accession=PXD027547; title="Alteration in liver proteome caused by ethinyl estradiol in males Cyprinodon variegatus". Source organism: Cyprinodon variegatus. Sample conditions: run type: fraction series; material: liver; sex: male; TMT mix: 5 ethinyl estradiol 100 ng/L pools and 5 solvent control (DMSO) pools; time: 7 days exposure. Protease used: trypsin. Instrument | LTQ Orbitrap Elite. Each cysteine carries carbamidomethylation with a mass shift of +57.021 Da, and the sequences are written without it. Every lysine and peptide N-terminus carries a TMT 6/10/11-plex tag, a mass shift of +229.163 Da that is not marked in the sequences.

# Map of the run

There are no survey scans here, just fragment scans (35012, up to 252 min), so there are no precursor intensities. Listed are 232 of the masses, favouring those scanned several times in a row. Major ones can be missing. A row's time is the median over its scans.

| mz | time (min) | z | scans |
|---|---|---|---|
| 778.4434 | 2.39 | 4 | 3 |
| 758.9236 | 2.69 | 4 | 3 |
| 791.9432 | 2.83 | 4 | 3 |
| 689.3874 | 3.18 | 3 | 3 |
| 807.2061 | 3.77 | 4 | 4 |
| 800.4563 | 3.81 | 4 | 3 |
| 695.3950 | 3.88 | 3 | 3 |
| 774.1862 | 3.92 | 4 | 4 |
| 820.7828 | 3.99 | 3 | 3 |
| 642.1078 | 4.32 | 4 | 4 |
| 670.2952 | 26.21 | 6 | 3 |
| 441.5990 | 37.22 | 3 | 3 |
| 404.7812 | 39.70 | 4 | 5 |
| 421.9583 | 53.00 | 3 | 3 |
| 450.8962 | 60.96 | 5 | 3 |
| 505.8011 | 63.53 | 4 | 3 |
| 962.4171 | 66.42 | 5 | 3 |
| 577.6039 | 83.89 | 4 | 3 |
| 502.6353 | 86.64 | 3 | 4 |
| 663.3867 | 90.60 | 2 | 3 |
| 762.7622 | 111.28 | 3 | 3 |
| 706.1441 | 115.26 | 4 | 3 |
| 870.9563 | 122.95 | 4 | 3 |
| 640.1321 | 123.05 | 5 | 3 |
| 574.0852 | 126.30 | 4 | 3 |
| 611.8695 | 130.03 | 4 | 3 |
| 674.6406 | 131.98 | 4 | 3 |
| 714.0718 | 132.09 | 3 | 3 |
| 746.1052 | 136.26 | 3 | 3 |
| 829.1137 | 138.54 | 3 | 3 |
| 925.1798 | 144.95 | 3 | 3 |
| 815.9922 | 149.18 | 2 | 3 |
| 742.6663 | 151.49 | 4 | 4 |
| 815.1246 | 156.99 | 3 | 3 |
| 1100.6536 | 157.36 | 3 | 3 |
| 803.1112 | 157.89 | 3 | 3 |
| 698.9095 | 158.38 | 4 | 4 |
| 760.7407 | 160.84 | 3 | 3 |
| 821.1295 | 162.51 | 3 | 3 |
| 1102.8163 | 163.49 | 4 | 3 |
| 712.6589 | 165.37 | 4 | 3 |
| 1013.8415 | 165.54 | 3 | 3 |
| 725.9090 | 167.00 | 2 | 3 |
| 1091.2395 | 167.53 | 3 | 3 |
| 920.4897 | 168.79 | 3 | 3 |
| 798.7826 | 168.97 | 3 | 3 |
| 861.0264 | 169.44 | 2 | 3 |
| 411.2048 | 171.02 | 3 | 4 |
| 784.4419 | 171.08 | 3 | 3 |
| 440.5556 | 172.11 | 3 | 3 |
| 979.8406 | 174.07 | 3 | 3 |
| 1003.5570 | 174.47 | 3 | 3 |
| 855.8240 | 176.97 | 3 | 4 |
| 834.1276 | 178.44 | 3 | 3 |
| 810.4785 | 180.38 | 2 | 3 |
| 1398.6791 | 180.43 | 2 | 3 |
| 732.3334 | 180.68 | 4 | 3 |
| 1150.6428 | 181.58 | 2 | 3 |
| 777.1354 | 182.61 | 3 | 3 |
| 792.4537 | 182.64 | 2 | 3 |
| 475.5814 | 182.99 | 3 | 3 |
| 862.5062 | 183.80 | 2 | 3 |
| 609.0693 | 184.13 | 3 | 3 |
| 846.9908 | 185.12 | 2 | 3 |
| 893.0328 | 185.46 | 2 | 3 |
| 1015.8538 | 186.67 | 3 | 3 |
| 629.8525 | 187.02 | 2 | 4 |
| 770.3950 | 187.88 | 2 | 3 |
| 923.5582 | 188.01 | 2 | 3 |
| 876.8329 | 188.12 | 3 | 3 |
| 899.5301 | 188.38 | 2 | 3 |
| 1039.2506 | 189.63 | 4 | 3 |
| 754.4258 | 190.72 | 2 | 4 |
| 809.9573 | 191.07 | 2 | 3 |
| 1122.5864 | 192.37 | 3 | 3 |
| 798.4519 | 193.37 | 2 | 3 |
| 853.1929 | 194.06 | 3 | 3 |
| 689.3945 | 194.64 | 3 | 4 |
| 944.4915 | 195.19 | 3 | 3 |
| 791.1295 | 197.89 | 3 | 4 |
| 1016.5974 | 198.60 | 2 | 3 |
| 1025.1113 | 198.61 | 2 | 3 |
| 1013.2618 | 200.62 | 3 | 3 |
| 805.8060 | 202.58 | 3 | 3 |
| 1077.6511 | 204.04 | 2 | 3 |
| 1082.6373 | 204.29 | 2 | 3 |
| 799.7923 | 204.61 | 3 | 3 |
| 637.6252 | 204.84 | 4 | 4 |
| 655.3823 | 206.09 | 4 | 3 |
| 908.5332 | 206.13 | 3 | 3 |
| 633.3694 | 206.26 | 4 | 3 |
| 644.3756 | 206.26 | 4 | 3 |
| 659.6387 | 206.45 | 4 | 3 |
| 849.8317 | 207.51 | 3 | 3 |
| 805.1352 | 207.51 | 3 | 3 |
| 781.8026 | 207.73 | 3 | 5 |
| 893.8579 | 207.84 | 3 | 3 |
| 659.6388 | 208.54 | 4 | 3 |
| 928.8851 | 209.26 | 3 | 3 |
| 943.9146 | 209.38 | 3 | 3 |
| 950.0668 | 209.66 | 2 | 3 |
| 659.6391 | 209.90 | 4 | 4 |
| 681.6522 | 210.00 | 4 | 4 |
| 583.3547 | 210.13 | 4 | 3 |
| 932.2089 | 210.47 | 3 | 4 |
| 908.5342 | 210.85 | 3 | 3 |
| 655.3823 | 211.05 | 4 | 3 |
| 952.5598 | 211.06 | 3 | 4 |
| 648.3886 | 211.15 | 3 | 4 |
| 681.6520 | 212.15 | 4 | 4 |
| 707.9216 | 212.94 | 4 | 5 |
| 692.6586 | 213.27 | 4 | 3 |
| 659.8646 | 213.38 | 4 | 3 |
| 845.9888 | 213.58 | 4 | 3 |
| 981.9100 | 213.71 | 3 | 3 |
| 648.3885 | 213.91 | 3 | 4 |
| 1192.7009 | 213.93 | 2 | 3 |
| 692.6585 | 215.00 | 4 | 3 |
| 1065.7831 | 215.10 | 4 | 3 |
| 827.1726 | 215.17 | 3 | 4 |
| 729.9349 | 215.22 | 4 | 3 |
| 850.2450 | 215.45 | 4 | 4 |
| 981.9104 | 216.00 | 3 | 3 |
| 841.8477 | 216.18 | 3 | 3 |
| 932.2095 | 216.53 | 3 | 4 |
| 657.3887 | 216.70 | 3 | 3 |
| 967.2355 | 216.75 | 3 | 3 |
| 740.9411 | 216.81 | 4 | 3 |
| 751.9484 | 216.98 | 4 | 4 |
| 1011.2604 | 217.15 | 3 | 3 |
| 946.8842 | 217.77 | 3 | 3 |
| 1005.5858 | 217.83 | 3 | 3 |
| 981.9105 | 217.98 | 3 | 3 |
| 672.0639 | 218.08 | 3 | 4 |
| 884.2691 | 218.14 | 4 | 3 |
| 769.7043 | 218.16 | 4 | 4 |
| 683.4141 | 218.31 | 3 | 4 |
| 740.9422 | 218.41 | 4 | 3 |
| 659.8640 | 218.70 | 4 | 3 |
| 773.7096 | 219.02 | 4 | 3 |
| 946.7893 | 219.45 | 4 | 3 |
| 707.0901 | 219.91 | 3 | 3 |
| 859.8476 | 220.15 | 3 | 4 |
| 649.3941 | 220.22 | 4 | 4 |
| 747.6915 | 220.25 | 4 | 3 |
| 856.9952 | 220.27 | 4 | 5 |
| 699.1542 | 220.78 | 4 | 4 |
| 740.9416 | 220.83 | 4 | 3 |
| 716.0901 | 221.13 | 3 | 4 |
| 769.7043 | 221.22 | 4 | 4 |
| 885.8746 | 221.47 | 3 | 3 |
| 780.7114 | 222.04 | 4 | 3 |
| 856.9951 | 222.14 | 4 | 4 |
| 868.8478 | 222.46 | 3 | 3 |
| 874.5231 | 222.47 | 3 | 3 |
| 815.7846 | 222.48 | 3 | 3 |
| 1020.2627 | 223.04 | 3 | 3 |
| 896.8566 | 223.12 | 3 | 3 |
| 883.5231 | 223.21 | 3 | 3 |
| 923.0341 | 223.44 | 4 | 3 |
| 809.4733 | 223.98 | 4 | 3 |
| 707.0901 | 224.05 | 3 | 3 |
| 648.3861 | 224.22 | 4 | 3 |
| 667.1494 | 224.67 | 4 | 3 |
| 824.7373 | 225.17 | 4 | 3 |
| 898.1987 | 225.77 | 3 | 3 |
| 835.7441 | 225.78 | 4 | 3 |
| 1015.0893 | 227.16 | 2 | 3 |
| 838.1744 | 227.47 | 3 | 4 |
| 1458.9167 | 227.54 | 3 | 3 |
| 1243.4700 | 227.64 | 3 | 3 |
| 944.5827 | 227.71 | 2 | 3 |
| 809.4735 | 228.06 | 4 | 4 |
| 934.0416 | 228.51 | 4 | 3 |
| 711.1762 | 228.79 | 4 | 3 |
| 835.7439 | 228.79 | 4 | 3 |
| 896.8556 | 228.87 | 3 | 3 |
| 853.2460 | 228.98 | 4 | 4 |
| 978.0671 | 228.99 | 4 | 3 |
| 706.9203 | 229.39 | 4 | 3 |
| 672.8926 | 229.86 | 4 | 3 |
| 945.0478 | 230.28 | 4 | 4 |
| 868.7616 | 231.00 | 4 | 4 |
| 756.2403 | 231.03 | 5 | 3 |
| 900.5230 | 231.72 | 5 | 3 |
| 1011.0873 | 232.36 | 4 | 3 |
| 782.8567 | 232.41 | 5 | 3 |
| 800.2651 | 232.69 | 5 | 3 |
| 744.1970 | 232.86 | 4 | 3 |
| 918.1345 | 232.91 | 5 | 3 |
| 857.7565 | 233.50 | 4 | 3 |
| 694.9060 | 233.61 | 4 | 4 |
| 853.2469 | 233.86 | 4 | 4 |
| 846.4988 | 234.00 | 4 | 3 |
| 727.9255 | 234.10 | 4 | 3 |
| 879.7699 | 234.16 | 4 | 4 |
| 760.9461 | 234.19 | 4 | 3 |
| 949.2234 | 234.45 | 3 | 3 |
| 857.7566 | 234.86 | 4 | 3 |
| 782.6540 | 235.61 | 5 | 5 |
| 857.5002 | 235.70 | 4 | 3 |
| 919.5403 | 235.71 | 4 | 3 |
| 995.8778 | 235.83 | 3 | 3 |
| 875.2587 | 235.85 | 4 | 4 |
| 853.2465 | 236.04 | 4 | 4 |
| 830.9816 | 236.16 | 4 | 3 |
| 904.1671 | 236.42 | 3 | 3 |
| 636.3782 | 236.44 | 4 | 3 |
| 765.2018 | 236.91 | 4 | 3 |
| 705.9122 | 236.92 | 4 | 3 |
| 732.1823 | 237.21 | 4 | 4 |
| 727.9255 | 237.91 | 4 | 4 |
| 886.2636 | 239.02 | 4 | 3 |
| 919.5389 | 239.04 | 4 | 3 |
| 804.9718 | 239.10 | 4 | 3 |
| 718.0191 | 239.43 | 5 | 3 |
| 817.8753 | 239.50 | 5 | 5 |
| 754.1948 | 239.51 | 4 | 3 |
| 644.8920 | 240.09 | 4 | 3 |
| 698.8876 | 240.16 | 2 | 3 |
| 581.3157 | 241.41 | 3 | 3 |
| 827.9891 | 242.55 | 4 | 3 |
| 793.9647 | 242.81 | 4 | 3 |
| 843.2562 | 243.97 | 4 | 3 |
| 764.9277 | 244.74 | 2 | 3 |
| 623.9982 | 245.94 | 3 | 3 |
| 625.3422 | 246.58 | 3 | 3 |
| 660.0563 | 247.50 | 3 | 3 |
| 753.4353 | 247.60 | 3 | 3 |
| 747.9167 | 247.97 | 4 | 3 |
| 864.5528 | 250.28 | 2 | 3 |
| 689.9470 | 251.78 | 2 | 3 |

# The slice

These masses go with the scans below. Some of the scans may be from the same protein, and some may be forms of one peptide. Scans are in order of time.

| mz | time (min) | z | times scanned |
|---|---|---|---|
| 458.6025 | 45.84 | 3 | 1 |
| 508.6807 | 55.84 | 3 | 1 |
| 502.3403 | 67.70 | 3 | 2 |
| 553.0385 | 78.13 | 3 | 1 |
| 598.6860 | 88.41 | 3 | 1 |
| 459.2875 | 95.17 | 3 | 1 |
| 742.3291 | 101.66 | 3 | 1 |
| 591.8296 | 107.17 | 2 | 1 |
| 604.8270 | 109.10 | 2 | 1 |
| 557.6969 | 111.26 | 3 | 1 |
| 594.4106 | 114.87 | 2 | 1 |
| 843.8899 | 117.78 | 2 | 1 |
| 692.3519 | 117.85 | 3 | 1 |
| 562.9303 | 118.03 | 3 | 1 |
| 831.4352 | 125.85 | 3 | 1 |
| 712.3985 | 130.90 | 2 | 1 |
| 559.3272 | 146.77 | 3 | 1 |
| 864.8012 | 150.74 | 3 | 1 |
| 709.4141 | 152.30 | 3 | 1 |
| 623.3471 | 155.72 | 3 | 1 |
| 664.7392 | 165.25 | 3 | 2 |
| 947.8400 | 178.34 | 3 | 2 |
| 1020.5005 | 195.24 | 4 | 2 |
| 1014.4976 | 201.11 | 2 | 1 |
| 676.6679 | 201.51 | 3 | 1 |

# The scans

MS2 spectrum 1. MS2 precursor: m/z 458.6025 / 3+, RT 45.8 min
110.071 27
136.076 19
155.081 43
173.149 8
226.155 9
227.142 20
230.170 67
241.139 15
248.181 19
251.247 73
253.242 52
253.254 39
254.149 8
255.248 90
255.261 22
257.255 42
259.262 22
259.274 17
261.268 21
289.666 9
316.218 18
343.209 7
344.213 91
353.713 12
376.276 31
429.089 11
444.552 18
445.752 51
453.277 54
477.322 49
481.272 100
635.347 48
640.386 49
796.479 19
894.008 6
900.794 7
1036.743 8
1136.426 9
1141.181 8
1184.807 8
Ranked matches:
1) NHPGVYTK (0.99)
Source protein: trypsin (A0A3Q2D2T2)
Ion assignments: imm(H) 110.07, imm(Y) 136.08, internal PG 155.08, cleaved tag 230.17, b2++ 241.14, internal PGV 254.15, b3++ 289.67, a1 316.22, b1 344.21, y1 376.28, a2 453.28, y2 477.32, b2 481.27, b4 635.35, y3 640.39, y5 796.48

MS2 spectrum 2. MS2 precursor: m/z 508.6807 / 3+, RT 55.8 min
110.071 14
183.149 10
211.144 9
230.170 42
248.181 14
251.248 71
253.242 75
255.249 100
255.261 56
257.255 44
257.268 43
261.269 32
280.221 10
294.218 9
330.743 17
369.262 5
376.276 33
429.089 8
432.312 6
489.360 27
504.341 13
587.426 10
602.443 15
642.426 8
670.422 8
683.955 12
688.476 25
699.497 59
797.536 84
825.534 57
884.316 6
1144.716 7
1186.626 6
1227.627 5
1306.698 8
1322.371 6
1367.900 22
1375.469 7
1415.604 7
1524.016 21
Ranked matches:
1) KTHPLLK (0.99)
Source protein: Cytochrome b (CYTB, Q509F6)
Ion assignments: imm(H) 110.07, cleaved tag 230.17, b1++ 294.22, y1 376.28, y2 489.36, b1 587.43, y3 602.44, b2 688.48, y4 699.50, a3 797.54, b3 825.53, precursor 1524.02

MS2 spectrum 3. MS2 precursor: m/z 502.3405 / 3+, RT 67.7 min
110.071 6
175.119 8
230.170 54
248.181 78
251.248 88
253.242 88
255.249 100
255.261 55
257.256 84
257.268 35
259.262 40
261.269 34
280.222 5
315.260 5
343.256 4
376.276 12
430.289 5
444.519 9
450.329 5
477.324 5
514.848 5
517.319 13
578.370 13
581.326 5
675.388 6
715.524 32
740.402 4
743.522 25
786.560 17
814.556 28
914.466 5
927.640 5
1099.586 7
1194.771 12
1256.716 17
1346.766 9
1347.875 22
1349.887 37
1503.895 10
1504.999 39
Ranked matches:
1) KGVAITTK (0.90)
Source protein: NAD(P)-binding domain-containing protein (A0A3Q2D4C1)
Ion assignments: cleaved tag 230.17, y1 376.28, y2 477.32, b6++ 514.85, y3 578.37, a3 715.52, b3 743.52, a4 786.56, b4 814.56, b5 927.64, precursor 1505.00

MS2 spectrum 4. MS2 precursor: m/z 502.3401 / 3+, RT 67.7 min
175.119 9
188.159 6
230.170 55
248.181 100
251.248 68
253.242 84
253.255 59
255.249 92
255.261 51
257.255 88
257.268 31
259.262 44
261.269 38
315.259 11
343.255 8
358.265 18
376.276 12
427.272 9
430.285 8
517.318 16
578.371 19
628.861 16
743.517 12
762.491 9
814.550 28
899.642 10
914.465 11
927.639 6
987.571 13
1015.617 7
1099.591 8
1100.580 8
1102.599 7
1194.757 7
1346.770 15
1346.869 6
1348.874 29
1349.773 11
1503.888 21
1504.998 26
The same precursor as scan 3 and at about the same time. The peaks in common include that scan's b3, b4, b5, y1 and y3.
Ranked matches:
1) KGVAITTK (0.90)
Source protein: NAD(P)-binding domain-containing protein (A0A3Q2D4C1)
Ion assignments: cleaved tag 230.17, y1-H2O 358.27, y1 376.28, y3 578.37, b3 743.52, y5 762.49, b4 814.55, a5 899.64, b5 927.64, precursor 1505.00

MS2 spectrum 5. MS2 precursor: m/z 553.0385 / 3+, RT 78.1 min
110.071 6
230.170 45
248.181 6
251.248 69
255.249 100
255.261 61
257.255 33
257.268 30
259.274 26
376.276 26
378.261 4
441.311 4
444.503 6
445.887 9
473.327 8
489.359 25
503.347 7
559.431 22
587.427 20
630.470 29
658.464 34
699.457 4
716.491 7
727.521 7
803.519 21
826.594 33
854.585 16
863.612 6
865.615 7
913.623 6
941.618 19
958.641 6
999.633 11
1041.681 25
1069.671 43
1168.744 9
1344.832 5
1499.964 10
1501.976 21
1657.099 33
Ranked matches:
1) KAPVSQVLK (0.99)
Source protein: Tetraspanin (A0A3Q2DUZ6)
Ion assignments: cleaved tag 230.17, y1 376.28, b3++ 378.26, y2 489.36, a1 559.43, b1 587.43, a2 630.47, b2 658.46, y4-NH3 699.46, y4 716.49, a3 727.52, y5 803.52, a4 826.59, b4 854.59, a5 913.62, b5 941.62, y7 999.63, a6 1041.68, b6 1069.67, b7 1168.74, precursor 1657.10

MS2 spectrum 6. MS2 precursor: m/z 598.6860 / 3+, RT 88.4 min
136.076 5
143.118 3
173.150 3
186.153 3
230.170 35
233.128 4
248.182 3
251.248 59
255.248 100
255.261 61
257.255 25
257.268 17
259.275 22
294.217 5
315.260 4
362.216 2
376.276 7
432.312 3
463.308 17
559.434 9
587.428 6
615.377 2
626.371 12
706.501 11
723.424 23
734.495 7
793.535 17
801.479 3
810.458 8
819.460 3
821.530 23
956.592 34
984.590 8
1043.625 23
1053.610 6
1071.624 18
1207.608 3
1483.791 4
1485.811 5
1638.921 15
Ranked matches:
1) KFSYSPYSK (0.99)
Source protein: Cytidine deaminase (A0A3Q2CIF7)
Ion assignments: imm(Y) 136.08, cleaved tag 230.17, b1++ 294.22, y4++ 362.22, y1 376.28, y2 463.31, a1 559.43, b1 587.43, y3 626.37, a2 706.50, y4 723.42, b2 734.50, a3 793.54, y5 810.46, b3 821.53, a4 956.59, b4 984.59, a5 1043.63, b5-H2O 1053.61, b5 1071.62

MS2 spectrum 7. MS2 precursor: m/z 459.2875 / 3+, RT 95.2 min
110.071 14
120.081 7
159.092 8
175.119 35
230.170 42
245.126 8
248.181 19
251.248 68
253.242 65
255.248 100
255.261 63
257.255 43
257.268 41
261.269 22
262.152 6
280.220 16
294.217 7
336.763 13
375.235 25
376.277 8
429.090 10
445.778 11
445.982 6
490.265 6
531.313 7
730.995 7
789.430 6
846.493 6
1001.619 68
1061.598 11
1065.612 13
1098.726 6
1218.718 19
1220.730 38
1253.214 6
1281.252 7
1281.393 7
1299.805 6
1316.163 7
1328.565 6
Ranked matches:
1) KLWDISR (0.90)
Source protein: Retinol dehydrogenase 14b (A0A3Q2DQP2)
Ion assignments: imm(W) 159.09, y1 175.12, cleaved tag 230.17, y2-NH3 245.13, y2 262.15, b1++ 294.22, y3 375.24, y4 490.27, y6 789.43, b4 1001.62

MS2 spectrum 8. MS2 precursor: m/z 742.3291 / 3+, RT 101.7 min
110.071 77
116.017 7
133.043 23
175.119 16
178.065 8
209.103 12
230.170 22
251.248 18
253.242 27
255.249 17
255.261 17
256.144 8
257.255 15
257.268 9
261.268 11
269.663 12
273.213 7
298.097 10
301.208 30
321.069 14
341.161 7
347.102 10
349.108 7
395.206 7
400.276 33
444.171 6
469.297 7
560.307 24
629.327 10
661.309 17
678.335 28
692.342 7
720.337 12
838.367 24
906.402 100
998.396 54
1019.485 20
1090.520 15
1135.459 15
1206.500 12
Ranked matches:
1) AVCCADLAHCCPWGYR (0.99)
Source protein: Granulins-like (A0A3Q2D150)
Ion assignments: imm(H) 110.07, imm(C(cam)) 133.04, y1 175.12, internal AH 209.10, cleaved tag 230.17, a1 273.21, internal HC 298.10, b1 301.21, internal CC 321.07, internal PWG 341.16, internal CAD 347.10, y3 395.21, b2 400.28, internal CPW 444.17, b3 560.31, y5-NH3 661.31, y5 678.34, a4 692.34, b4 720.34, y6 838.37, b6 906.40, y7 998.40, b7 1019.49, b8 1090.52, y8 1135.46, y9 1206.50

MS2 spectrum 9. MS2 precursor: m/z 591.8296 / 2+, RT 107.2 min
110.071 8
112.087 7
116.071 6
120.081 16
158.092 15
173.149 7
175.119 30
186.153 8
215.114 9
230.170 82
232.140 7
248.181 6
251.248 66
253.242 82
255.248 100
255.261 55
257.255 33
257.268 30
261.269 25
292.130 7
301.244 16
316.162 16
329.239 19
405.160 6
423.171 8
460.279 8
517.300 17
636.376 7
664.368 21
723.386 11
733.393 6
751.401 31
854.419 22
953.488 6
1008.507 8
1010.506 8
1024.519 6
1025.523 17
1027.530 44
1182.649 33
Ranked matches:
1) VMGFSVTGR (0.99)
Source protein: Nodal modulator (A0A3Q2EG50)
Ion assignments: imm(R-NH3) 112.09, imm(F) 120.08, y1-NH3 158.09, y1 175.12, y2-NH3 215.11, cleaved tag 230.17, y2 232.14, internal GFS 292.13, a1 301.24, y3-NH3 316.16, b1 329.24, internal MGFS 423.17, b2 460.28, b3 517.30, a4 636.38, b4 664.37, b5-H2O 733.39, b5 751.40, y8 854.42, precursor 1182.65

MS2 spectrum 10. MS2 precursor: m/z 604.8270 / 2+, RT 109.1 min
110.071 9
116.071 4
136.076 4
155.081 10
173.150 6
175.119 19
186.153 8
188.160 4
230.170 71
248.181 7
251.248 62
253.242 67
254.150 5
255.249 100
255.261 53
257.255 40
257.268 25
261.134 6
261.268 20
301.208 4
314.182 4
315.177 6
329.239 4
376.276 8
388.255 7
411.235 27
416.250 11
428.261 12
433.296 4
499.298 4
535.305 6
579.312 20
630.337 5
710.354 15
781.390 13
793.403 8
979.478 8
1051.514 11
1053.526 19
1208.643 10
Ranked matches:
1) WYMAPGVR (0.99)
Source protein: Acyl-CoA thioesterase 19 (A0A3Q2GG48)
Ion assignments: imm(Y) 136.08, y1 175.12, cleaved tag 230.17, internal PGV 254.15, y3-NH3 314.18, a1 388.26, y4-NH3 411.24, b1 416.25, y4 428.26, y5 499.30, b2 579.31, y6 630.34, b3 710.35, b4 781.39, y7 793.40, precursor 1208.64

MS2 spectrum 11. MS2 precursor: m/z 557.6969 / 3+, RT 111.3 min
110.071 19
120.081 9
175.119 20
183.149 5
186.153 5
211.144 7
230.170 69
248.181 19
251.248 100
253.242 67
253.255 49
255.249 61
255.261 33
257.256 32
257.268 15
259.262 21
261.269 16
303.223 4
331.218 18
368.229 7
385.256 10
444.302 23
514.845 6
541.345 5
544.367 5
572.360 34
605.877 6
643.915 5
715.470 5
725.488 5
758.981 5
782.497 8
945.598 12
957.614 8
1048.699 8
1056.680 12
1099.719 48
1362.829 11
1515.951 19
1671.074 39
Ranked matches:
1) TLQPLFKPIR (0.99)
Source protein: Deoxyribonuclease-2-alpha (A0A3Q2GJ64)
Ion assignments: imm(F) 120.08, y1 175.12, cleaved tag 230.17, a1 303.22, b1 331.22, y3-NH3 368.23, y3 385.26, b2 444.30, a3 544.37, b3 572.36, y8-NH3++ 605.88, b7++ 643.92, internal PLFK 715.47, y4-NH3 725.49, b5 782.50, y7 1099.72, precursor 1671.07

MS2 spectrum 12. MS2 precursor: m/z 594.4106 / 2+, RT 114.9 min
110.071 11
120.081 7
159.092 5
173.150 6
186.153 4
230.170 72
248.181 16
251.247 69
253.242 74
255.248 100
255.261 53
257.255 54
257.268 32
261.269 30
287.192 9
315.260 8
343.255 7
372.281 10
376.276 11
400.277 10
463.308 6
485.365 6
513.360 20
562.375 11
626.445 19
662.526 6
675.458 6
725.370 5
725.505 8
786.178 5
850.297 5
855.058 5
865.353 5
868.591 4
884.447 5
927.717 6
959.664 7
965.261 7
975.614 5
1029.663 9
Ranked matches:
1) GLLIVSK (0.75)
2) AVLLVSK (0.20)
Different peptides fit this precursor.
Source protein: Signal peptide peptidase-like 2B (A0A3Q2ECE0), if the peptide is right
Ion assignments (first sequence): cleaved tag 230.17, b1 287.19, a2 372.28, y1 376.28, b2 400.28, y2 463.31, a3 485.37, b3 513.36, y3 562.38, b4 626.45, y4 675.46, b5 725.51

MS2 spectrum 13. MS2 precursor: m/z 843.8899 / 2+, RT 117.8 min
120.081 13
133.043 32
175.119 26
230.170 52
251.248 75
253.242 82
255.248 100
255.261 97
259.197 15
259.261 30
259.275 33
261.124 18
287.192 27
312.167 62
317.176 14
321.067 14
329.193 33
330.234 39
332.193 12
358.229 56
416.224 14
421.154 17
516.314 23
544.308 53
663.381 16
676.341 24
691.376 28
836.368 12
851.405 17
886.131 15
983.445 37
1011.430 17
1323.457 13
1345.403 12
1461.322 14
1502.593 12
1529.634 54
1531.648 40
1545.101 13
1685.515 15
Ranked matches:
1) GAWFCCPYSPGR (0.99)
Source protein: Granulins-like (A0A3Q2D150)
Ion assignments: imm(F) 120.08, imm(C(cam)) 133.04, y1 175.12, cleaved tag 230.17, a1 259.20, b1 287.19, y3-NH3 312.17, y3 329.19, a2 330.23, b2 358.23, y4 416.22, internal CPY 421.15, a3 516.31, b3 544.31, a4 663.38, y6 676.34, b4 691.38, y7 836.37, b5 851.41, a6 983.45, b6 1011.43

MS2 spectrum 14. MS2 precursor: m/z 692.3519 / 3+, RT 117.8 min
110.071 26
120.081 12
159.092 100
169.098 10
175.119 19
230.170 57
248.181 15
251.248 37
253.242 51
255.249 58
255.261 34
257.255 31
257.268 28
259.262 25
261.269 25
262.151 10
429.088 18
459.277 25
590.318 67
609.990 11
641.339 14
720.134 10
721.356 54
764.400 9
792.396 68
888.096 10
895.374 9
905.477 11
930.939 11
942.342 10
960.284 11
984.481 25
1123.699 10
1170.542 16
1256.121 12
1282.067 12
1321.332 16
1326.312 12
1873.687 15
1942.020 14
Ranked matches:
1) QTMMALWGGQTLEHSR (0.99)
Source protein: Acyl-CoA thioesterase 19 (A0A3Q2GG48)
Ion assignments: imm(H) 110.07, imm(W) 159.09, y1 175.12, cleaved tag 230.17, y2 262.15, b2 459.28, b3 590.32, y5 641.34, b4 721.36, a5 764.40, b5 792.40, b6 905.48, y9 984.48

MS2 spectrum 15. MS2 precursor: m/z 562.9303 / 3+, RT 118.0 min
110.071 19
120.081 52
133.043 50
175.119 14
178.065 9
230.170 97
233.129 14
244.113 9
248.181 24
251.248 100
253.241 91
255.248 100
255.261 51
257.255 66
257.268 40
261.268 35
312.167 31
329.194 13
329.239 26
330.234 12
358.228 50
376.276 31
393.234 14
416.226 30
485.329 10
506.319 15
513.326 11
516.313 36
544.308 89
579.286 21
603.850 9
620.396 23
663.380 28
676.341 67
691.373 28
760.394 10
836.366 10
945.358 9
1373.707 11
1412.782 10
The same neutral mass as scan 13, at another charge and at about the same time. Shared peaks include scan 13's b2, b3, b4, y1, y3, y4, y6 and y7.
Ranked matches:
1) GAWFCCPYSPGR (0.99)
Source protein: Granulins-like (A0A3Q2D150)
Ion assignments: imm(F) 120.08, imm(C(cam)) 133.04, y1 175.12, cleaved tag 230.17, y3-NH3 312.17, y3 329.19, a2 330.23, b2 358.23, y4 416.23, a3 516.31, b3 544.31, y5 579.29, a4 663.38, y6 676.34, b4 691.37, y7 836.37

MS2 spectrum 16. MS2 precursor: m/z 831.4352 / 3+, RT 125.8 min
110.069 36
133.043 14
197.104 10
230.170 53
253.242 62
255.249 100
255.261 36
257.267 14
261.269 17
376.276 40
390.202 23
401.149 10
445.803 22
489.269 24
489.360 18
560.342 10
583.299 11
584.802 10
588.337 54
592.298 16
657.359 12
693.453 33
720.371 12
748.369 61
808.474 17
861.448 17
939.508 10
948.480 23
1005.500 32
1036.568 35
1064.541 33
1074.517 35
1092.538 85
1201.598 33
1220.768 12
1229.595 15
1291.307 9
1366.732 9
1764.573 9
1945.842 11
Ranked matches:
1) CVVCISGSHVQPMDGFLK (0.99)
Source protein: Acyl-CoA thioesterase 19 (A0A3Q2GG48)
Ion assignments: imm(H) 110.07, imm(C(cam)) 133.04, cleaved tag 230.17, y1 376.28, b1 390.20, internal PMDG 401.15, b2 489.27, y2 489.36, a3 560.34, b3 588.34, y4 693.45, a4 720.37, b4 748.37, y5 808.47, b5 861.45, y6 939.51, b6 948.48, b7 1005.50, y7 1036.57, a8 1064.54, b8-H2O 1074.52, b8 1092.54, a9 1201.60, b9 1229.60

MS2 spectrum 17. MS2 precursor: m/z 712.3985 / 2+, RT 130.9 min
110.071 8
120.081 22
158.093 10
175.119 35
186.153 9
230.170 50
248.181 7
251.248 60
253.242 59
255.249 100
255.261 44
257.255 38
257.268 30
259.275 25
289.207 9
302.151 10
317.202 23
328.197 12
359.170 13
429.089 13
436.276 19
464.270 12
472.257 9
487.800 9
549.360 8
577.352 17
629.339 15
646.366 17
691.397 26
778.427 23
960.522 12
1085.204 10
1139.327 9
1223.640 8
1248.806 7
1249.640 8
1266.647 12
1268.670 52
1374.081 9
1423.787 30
Ranked matches:
1) SFLNSPGFGLR (0.99)
Source protein: Acyl-coenzyme A diphosphatase NUDT19 (A0A3Q2E2P2)
Ion assignments: imm(F) 120.08, y1-NH3 158.09, y1 175.12, cleaved tag 230.17, a1 289.21, internal PGF 302.15, b1 317.20, y3-NH3 328.20, internal PGFG 359.17, a2 436.28, b2 464.27, y9-NH3++ 472.26, a3 549.36, b3 577.35, y6-NH3 629.34, y6 646.37, b4 691.40, b5 778.43, y9 960.52, precursor 1423.79

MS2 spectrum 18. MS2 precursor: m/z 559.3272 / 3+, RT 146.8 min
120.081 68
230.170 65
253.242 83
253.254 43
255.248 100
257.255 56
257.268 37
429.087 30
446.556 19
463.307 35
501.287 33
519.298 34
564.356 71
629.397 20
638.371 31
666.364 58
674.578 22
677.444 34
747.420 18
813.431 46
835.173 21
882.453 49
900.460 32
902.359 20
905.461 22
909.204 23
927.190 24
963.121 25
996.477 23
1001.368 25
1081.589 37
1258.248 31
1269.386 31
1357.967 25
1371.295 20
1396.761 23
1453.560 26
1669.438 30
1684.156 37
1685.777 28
Ranked matches:
1) TTSFFSVITSK (0.99)
Source protein: Tetraspanin (A0A3Q2DUZ6)
Ion assignments: imm(F) 120.08, cleaved tag 230.17, y2 463.31, b3-H2O 501.29, b3 519.30, y3 564.36, a4 638.37, b4 666.36, y4 677.44, b5 813.43, b6-H2O 882.45, b6 900.46

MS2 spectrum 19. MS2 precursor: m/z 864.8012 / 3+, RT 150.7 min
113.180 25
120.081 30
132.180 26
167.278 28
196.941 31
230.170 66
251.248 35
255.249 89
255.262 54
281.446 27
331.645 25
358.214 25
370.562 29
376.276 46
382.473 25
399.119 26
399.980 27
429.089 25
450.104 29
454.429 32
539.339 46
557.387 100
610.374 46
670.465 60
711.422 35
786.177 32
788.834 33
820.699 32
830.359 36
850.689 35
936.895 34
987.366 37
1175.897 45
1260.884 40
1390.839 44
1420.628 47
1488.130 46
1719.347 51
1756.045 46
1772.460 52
Ranked matches:
1) TIIITCSFTPGSCTLTAYK (0.90)
Source protein: MPN domain-containing protein (A0A3Q2DZP2)
Ion assignments: imm(F) 120.08, cleaved tag 230.17, y1 376.28, y2 539.34, b3 557.39, y3 610.37, b4 670.47, y4 711.42

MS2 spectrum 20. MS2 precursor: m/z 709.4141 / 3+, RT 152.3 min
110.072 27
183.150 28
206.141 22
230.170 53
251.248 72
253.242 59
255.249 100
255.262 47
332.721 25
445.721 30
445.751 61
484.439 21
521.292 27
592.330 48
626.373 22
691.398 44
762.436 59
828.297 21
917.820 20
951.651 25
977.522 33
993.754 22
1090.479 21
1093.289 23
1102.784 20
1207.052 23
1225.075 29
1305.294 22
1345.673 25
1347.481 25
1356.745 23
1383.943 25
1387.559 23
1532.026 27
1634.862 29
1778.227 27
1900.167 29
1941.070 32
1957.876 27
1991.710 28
Ranked matches:
1) YQAVAQSPISLLSYK (0.90)
Source protein: Apolipoprotein Ba (A0A3Q2D6D5)
Ion assignments: cleaved tag 230.17, b2 521.29, b3 592.33, y3 626.37, b4 691.40, b5 762.44, b7 977.52

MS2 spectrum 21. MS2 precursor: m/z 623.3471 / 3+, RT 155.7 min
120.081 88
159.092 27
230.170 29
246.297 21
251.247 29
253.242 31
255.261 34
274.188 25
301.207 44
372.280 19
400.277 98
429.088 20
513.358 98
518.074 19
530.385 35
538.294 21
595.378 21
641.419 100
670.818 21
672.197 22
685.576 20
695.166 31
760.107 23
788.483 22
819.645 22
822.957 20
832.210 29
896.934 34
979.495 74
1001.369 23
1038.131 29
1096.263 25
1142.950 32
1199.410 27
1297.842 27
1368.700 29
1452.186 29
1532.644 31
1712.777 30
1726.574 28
Ranked matches:
1) AVLQFTPASWTYVR (0.99)
Source protein: Phosphatidylserine synthase (A0A3Q2EHU2)
Ion assignments: imm(F) 120.08, imm(W) 159.09, cleaved tag 230.17, y2 274.19, b1 301.21, a2 372.28, b2 400.28, b3 513.36, y4 538.29, b4 641.42, b5 788.48, y8 979.50

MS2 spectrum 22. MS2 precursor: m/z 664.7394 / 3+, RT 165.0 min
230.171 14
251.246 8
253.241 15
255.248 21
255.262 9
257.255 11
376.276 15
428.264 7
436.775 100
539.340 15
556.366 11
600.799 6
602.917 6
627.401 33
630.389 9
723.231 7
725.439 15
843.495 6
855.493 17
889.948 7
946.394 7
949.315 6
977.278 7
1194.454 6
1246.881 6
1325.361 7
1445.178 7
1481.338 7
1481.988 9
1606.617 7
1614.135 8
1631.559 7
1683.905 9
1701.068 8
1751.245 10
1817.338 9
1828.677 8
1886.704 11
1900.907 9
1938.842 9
Ranked matches:
1) NVLAPMVVTISVYK (0.90)
Source protein: Acyl-CoA thioesterase 19 (A0A3Q2GG48)
Ion assignments: cleaved tag 230.17, y1 376.28, y2 539.34, b3 556.37, b4 627.40, y4 725.44, b6 855.49

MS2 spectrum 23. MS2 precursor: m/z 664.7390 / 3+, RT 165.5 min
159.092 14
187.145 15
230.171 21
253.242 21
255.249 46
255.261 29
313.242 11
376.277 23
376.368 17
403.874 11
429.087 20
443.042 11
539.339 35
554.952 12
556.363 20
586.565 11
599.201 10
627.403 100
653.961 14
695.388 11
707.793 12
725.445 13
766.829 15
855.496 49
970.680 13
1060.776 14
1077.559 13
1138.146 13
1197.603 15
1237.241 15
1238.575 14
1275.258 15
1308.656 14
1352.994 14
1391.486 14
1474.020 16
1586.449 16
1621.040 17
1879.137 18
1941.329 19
The same precursor as scan 22. Recurring here: that scan's b3, b4, b6, y1, y2 and y4.
Ranked matches:
1) NVLAPMVVTISVYK (0.90)
Source protein: Acyl-CoA thioesterase 19 (A0A3Q2GG48)
Ion assignments: cleaved tag 230.17, y1 376.28, y2 539.34, b3 556.36, b4 627.40, y4 725.45, b6 855.50

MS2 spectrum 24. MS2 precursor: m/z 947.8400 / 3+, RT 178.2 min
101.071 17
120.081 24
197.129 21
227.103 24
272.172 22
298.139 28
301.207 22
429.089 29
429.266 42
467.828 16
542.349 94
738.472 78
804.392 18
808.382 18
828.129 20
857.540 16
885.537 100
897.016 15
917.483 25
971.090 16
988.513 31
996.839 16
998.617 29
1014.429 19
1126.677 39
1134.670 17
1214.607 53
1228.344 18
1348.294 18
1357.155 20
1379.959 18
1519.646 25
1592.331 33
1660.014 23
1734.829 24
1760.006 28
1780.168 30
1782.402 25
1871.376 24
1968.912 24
Ranked matches:
1) AQLPVFLQQMQNPEALSVMTNPR (0.99)
Source protein: Ubiquilin-4 (A0A3Q2FMT7)
Ion assignments: imm(Q) 101.07, imm(F) 120.08, internal PV 197.13, internal PE 227.10, y2 272.17, internal PEA 298.14, b1 301.21, b2 429.27, b3 542.35, b5 738.47, y7 804.39, a6 857.54, b6 885.54, y8 917.48, y9 988.51, b7 998.62, b8 1126.68, y11 1214.61

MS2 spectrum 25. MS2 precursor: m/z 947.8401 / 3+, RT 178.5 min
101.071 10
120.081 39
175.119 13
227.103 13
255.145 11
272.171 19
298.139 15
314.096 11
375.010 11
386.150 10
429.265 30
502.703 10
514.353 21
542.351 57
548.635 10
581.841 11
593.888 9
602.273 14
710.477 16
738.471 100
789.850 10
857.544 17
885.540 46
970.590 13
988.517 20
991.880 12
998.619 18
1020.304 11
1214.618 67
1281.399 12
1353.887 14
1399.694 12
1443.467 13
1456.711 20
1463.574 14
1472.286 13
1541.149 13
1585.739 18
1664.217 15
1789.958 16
The same precursor as scan 24 and at about the same time. The peaks in common include that scan's b2, b3, b5, b6, b7, y2, y9 and y11.
Ranked matches:
1) AQLPVFLQQMQNPEALSVMTNPR (0.90)
Source protein: Ubiquilin-4 (A0A3Q2FMT7)
Ion assignments: imm(Q) 101.07, imm(F) 120.08, y1 175.12, internal PE 227.10, y2-NH3 255.15, y2 272.17, internal PEA 298.14, b2 429.27, a3 514.35, b3 542.35, a5 710.48, b5 738.47, a6 857.54, b6 885.54, y9 988.52, b7 998.62, y11 1214.62, y13 1456.71

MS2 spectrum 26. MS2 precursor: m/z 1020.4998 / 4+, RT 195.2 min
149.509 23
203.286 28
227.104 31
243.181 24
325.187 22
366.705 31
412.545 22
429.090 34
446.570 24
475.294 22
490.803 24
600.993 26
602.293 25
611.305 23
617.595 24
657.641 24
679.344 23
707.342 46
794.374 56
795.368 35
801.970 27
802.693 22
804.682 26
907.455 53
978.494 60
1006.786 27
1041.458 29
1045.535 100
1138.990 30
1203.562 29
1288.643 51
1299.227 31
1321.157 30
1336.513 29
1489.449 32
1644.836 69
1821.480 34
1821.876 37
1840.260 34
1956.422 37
Ranked matches:
1) SMMQSLAQNPELASQVMMNNPLFAGNPQLQEQFR (0.60)
2) something unlisted (0.40)
Source protein: Ubiquilin-4 (A0A3Q2FMT7), if the peptide is right
Ion assignments: internal NPL 325.19, a4 679.34, b4 707.34, b5 794.37, b6 907.46, b7 978.49, y8 1045.54, b9-NH3 1203.56, y14 1644.84

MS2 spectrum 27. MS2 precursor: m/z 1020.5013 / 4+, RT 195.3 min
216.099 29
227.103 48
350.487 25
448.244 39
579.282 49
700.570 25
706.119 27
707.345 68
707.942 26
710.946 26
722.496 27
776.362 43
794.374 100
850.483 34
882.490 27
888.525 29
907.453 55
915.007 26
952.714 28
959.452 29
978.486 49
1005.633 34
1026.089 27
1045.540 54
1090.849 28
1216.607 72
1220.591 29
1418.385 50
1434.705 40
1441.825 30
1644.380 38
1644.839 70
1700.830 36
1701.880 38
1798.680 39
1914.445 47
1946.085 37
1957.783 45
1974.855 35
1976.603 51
Ranked matches:
1) SMMQSLAQNPELASQVMMNNPLFAGNPQLQEQFR (0.90)
Source protein: Ubiquilin-4 (A0A3Q2FMT7)
Ion assignments: internal QS 216.10, internal PE 227.10, b2 448.24, b3 579.28, b4 707.35, b5-H2O 776.36, b5 794.37, b6 907.45, b7 978.49, y8 1045.54, y10 1216.61, b9 1220.59, y12 1434.71, y14 1644.84, b14-NH3 1700.83

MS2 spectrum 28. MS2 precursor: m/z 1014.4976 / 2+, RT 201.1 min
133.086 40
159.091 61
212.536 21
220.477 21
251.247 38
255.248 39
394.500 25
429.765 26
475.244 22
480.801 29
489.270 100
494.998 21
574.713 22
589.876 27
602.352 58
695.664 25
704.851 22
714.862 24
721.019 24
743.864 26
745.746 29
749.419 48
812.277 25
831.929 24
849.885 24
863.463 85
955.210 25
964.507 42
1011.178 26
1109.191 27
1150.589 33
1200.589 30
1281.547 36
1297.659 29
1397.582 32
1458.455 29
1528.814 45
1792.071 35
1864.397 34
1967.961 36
Ranked matches:
1) VCIFNTWLQNTMASN (0.90)
Source protein: trypsin (A0A3Q2D2T2)
Ion assignments: imm(W) 159.09, b2 489.27, b3 602.35, b4 749.42, b5 863.46, b6 964.51, b7 1150.59

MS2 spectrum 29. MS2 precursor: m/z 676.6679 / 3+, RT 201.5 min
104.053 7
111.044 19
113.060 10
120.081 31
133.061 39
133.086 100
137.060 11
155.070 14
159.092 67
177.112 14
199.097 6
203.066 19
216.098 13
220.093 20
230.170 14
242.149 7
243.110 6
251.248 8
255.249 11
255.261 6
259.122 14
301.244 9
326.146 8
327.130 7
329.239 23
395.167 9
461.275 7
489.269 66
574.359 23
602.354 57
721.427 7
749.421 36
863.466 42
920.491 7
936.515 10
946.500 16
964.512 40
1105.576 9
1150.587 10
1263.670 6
The same neutral mass as scan 28, at another charge and at about the same time. Recurring here: that scan's b2, b3, b4, b5, b6 and b7.
Ranked matches:
1) VCIFNTWLQNTMASN (0.99)
Source protein: trypsin (A0A3Q2D2T2)
Ion assignments: imm(M) 104.05, imm(F) 120.08, y1 133.06, imm(W) 159.09, y2-NH3 203.07, internal NT 216.10, y2 220.09, cleaved tag 230.17, internal LQ 242.15, internal QN 243.11, a1 301.24, b1 329.24, a2 461.28, b2 489.27, a3 574.36, b3 602.35, a4 721.43, b4 749.42, b5 863.47, a6 936.52, b6-H2O 946.50, b6 964.51, b7 1150.59, b8 1263.67

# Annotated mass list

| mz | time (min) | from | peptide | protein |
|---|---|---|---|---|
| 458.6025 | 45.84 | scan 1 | NHPGVYTK | trypsin (A0A3Q2D2T2) |
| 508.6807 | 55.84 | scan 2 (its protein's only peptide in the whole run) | KTHPLLK | CYTB (rests on one peptide) |
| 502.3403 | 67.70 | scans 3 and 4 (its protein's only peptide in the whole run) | KGVAITTK | NAD(P)-binding domain-containing protein (A0A3Q2D4C1) (rests on one peptide) |
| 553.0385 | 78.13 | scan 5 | KAPVSQVLK | Tetraspanin (A0A3Q2DUZ6) |
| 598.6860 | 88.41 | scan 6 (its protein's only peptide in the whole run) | KFSYSPYSK | Cytidine deaminase (A0A3Q2CIF7) (rests on one peptide) |
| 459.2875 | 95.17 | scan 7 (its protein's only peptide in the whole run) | KLWDISR | Retinol dehydrogenase 14b (A0A3Q2DQP2) (rests on one peptide) |
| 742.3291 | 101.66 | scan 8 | AVCCADLAHCCPWGYR | Granulins-like (A0A3Q2D150) |
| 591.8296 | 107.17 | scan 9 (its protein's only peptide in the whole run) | VMGFSVTGR | Nodal modulator (A0A3Q2EG50) (rests on one peptide) |
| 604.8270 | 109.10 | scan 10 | WYMAPGVR | Acyl-CoA thioesterase 19 (A0A3Q2GG48) |
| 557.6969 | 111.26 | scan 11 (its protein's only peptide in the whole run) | TLQPLFKPIR | Deoxyribonuclease-2-alpha (A0A3Q2GJ64) (rests on one peptide) |
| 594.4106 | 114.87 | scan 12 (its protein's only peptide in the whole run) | GLLIVSK (uncertain) | Signal peptide peptidase-like 2B (A0A3Q2ECE0), if the peptide is right (rests on one peptide) |
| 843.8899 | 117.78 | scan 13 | GAWFCCPYSPGR | Granulins-like (A0A3Q2D150) |
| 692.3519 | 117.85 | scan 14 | QTMMALWGGQTLEHSR | Acyl-CoA thioesterase 19 (A0A3Q2GG48) |
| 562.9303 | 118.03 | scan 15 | GAWFCCPYSPGR | Granulins-like (A0A3Q2D150) |
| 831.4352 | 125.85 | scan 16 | CVVCISGSHVQPMDGFLK | Acyl-CoA thioesterase 19 (A0A3Q2GG48) |
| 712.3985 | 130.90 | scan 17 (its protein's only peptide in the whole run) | SFLNSPGFGLR | Acyl-coenzyme A diphosphatase NUDT19 (A0A3Q2E2P2) (rests on one peptide) |
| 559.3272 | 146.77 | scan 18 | TTSFFSVITSK | Tetraspanin (A0A3Q2DUZ6) |
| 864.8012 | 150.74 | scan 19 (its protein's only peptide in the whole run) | TIIITCSFTPGSCTLTAYK | MPN domain-containing protein (A0A3Q2DZP2) (rests on one peptide) |
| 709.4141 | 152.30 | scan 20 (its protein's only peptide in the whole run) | YQAVAQSPISLLSYK | Apolipoprotein Ba (A0A3Q2D6D5) (rests on one peptide) |
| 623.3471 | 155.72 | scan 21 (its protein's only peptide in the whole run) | AVLQFTPASWTYVR | Phosphatidylserine synthase (A0A3Q2EHU2) (rests on one peptide) |
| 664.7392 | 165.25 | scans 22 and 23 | NVLAPMVVTISVYK | Acyl-CoA thioesterase 19 (A0A3Q2GG48) |
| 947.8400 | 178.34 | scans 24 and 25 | AQLPVFLQQMQNPEALSVMTNPR | Ubiquilin-4 (A0A3Q2FMT7) |
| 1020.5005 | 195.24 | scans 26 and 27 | SMMQSLAQNPELASQVMMNNPLFAGNPQLQEQFR | Ubiquilin-4 (A0A3Q2FMT7) |
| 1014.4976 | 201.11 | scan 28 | VCIFNTWLQNTMASN | trypsin (A0A3Q2D2T2) |
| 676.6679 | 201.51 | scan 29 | VCIFNTWLQNTMASN | trypsin (A0A3Q2D2T2) |

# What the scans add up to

- Scans 1, 28 and 29: 2 peptides of trypsin (A0A3Q2D2T2). These scans cover residues 220-242 of its 242 residues.
- Scans 5 and 18: 2 peptides of Tetraspanin (A0A3Q2DUZ6). These scans cover residues 145-153 and 167-177 of its 239 residues.
- Scans 8, 13 and 15: 2 peptides of Granulins-like (A0A3Q2D150). These scans cover residues 51-66 and 142-153 of its 247 residues.
- Scans 10, 14, 16, 22 and 23: 4 peptides of Acyl-CoA thioesterase 19 (A0A3Q2GG48). These scans cover residues 41-54, 75-82, 199-216 and 314-329 of its 360 residues.
- Scans 24, 25 and 27: 2 peptides of Ubiquilin-4 (A0A3Q2FMT7). These scans cover residues 397-453 of its 582 residues. Scan 26 may belong here too.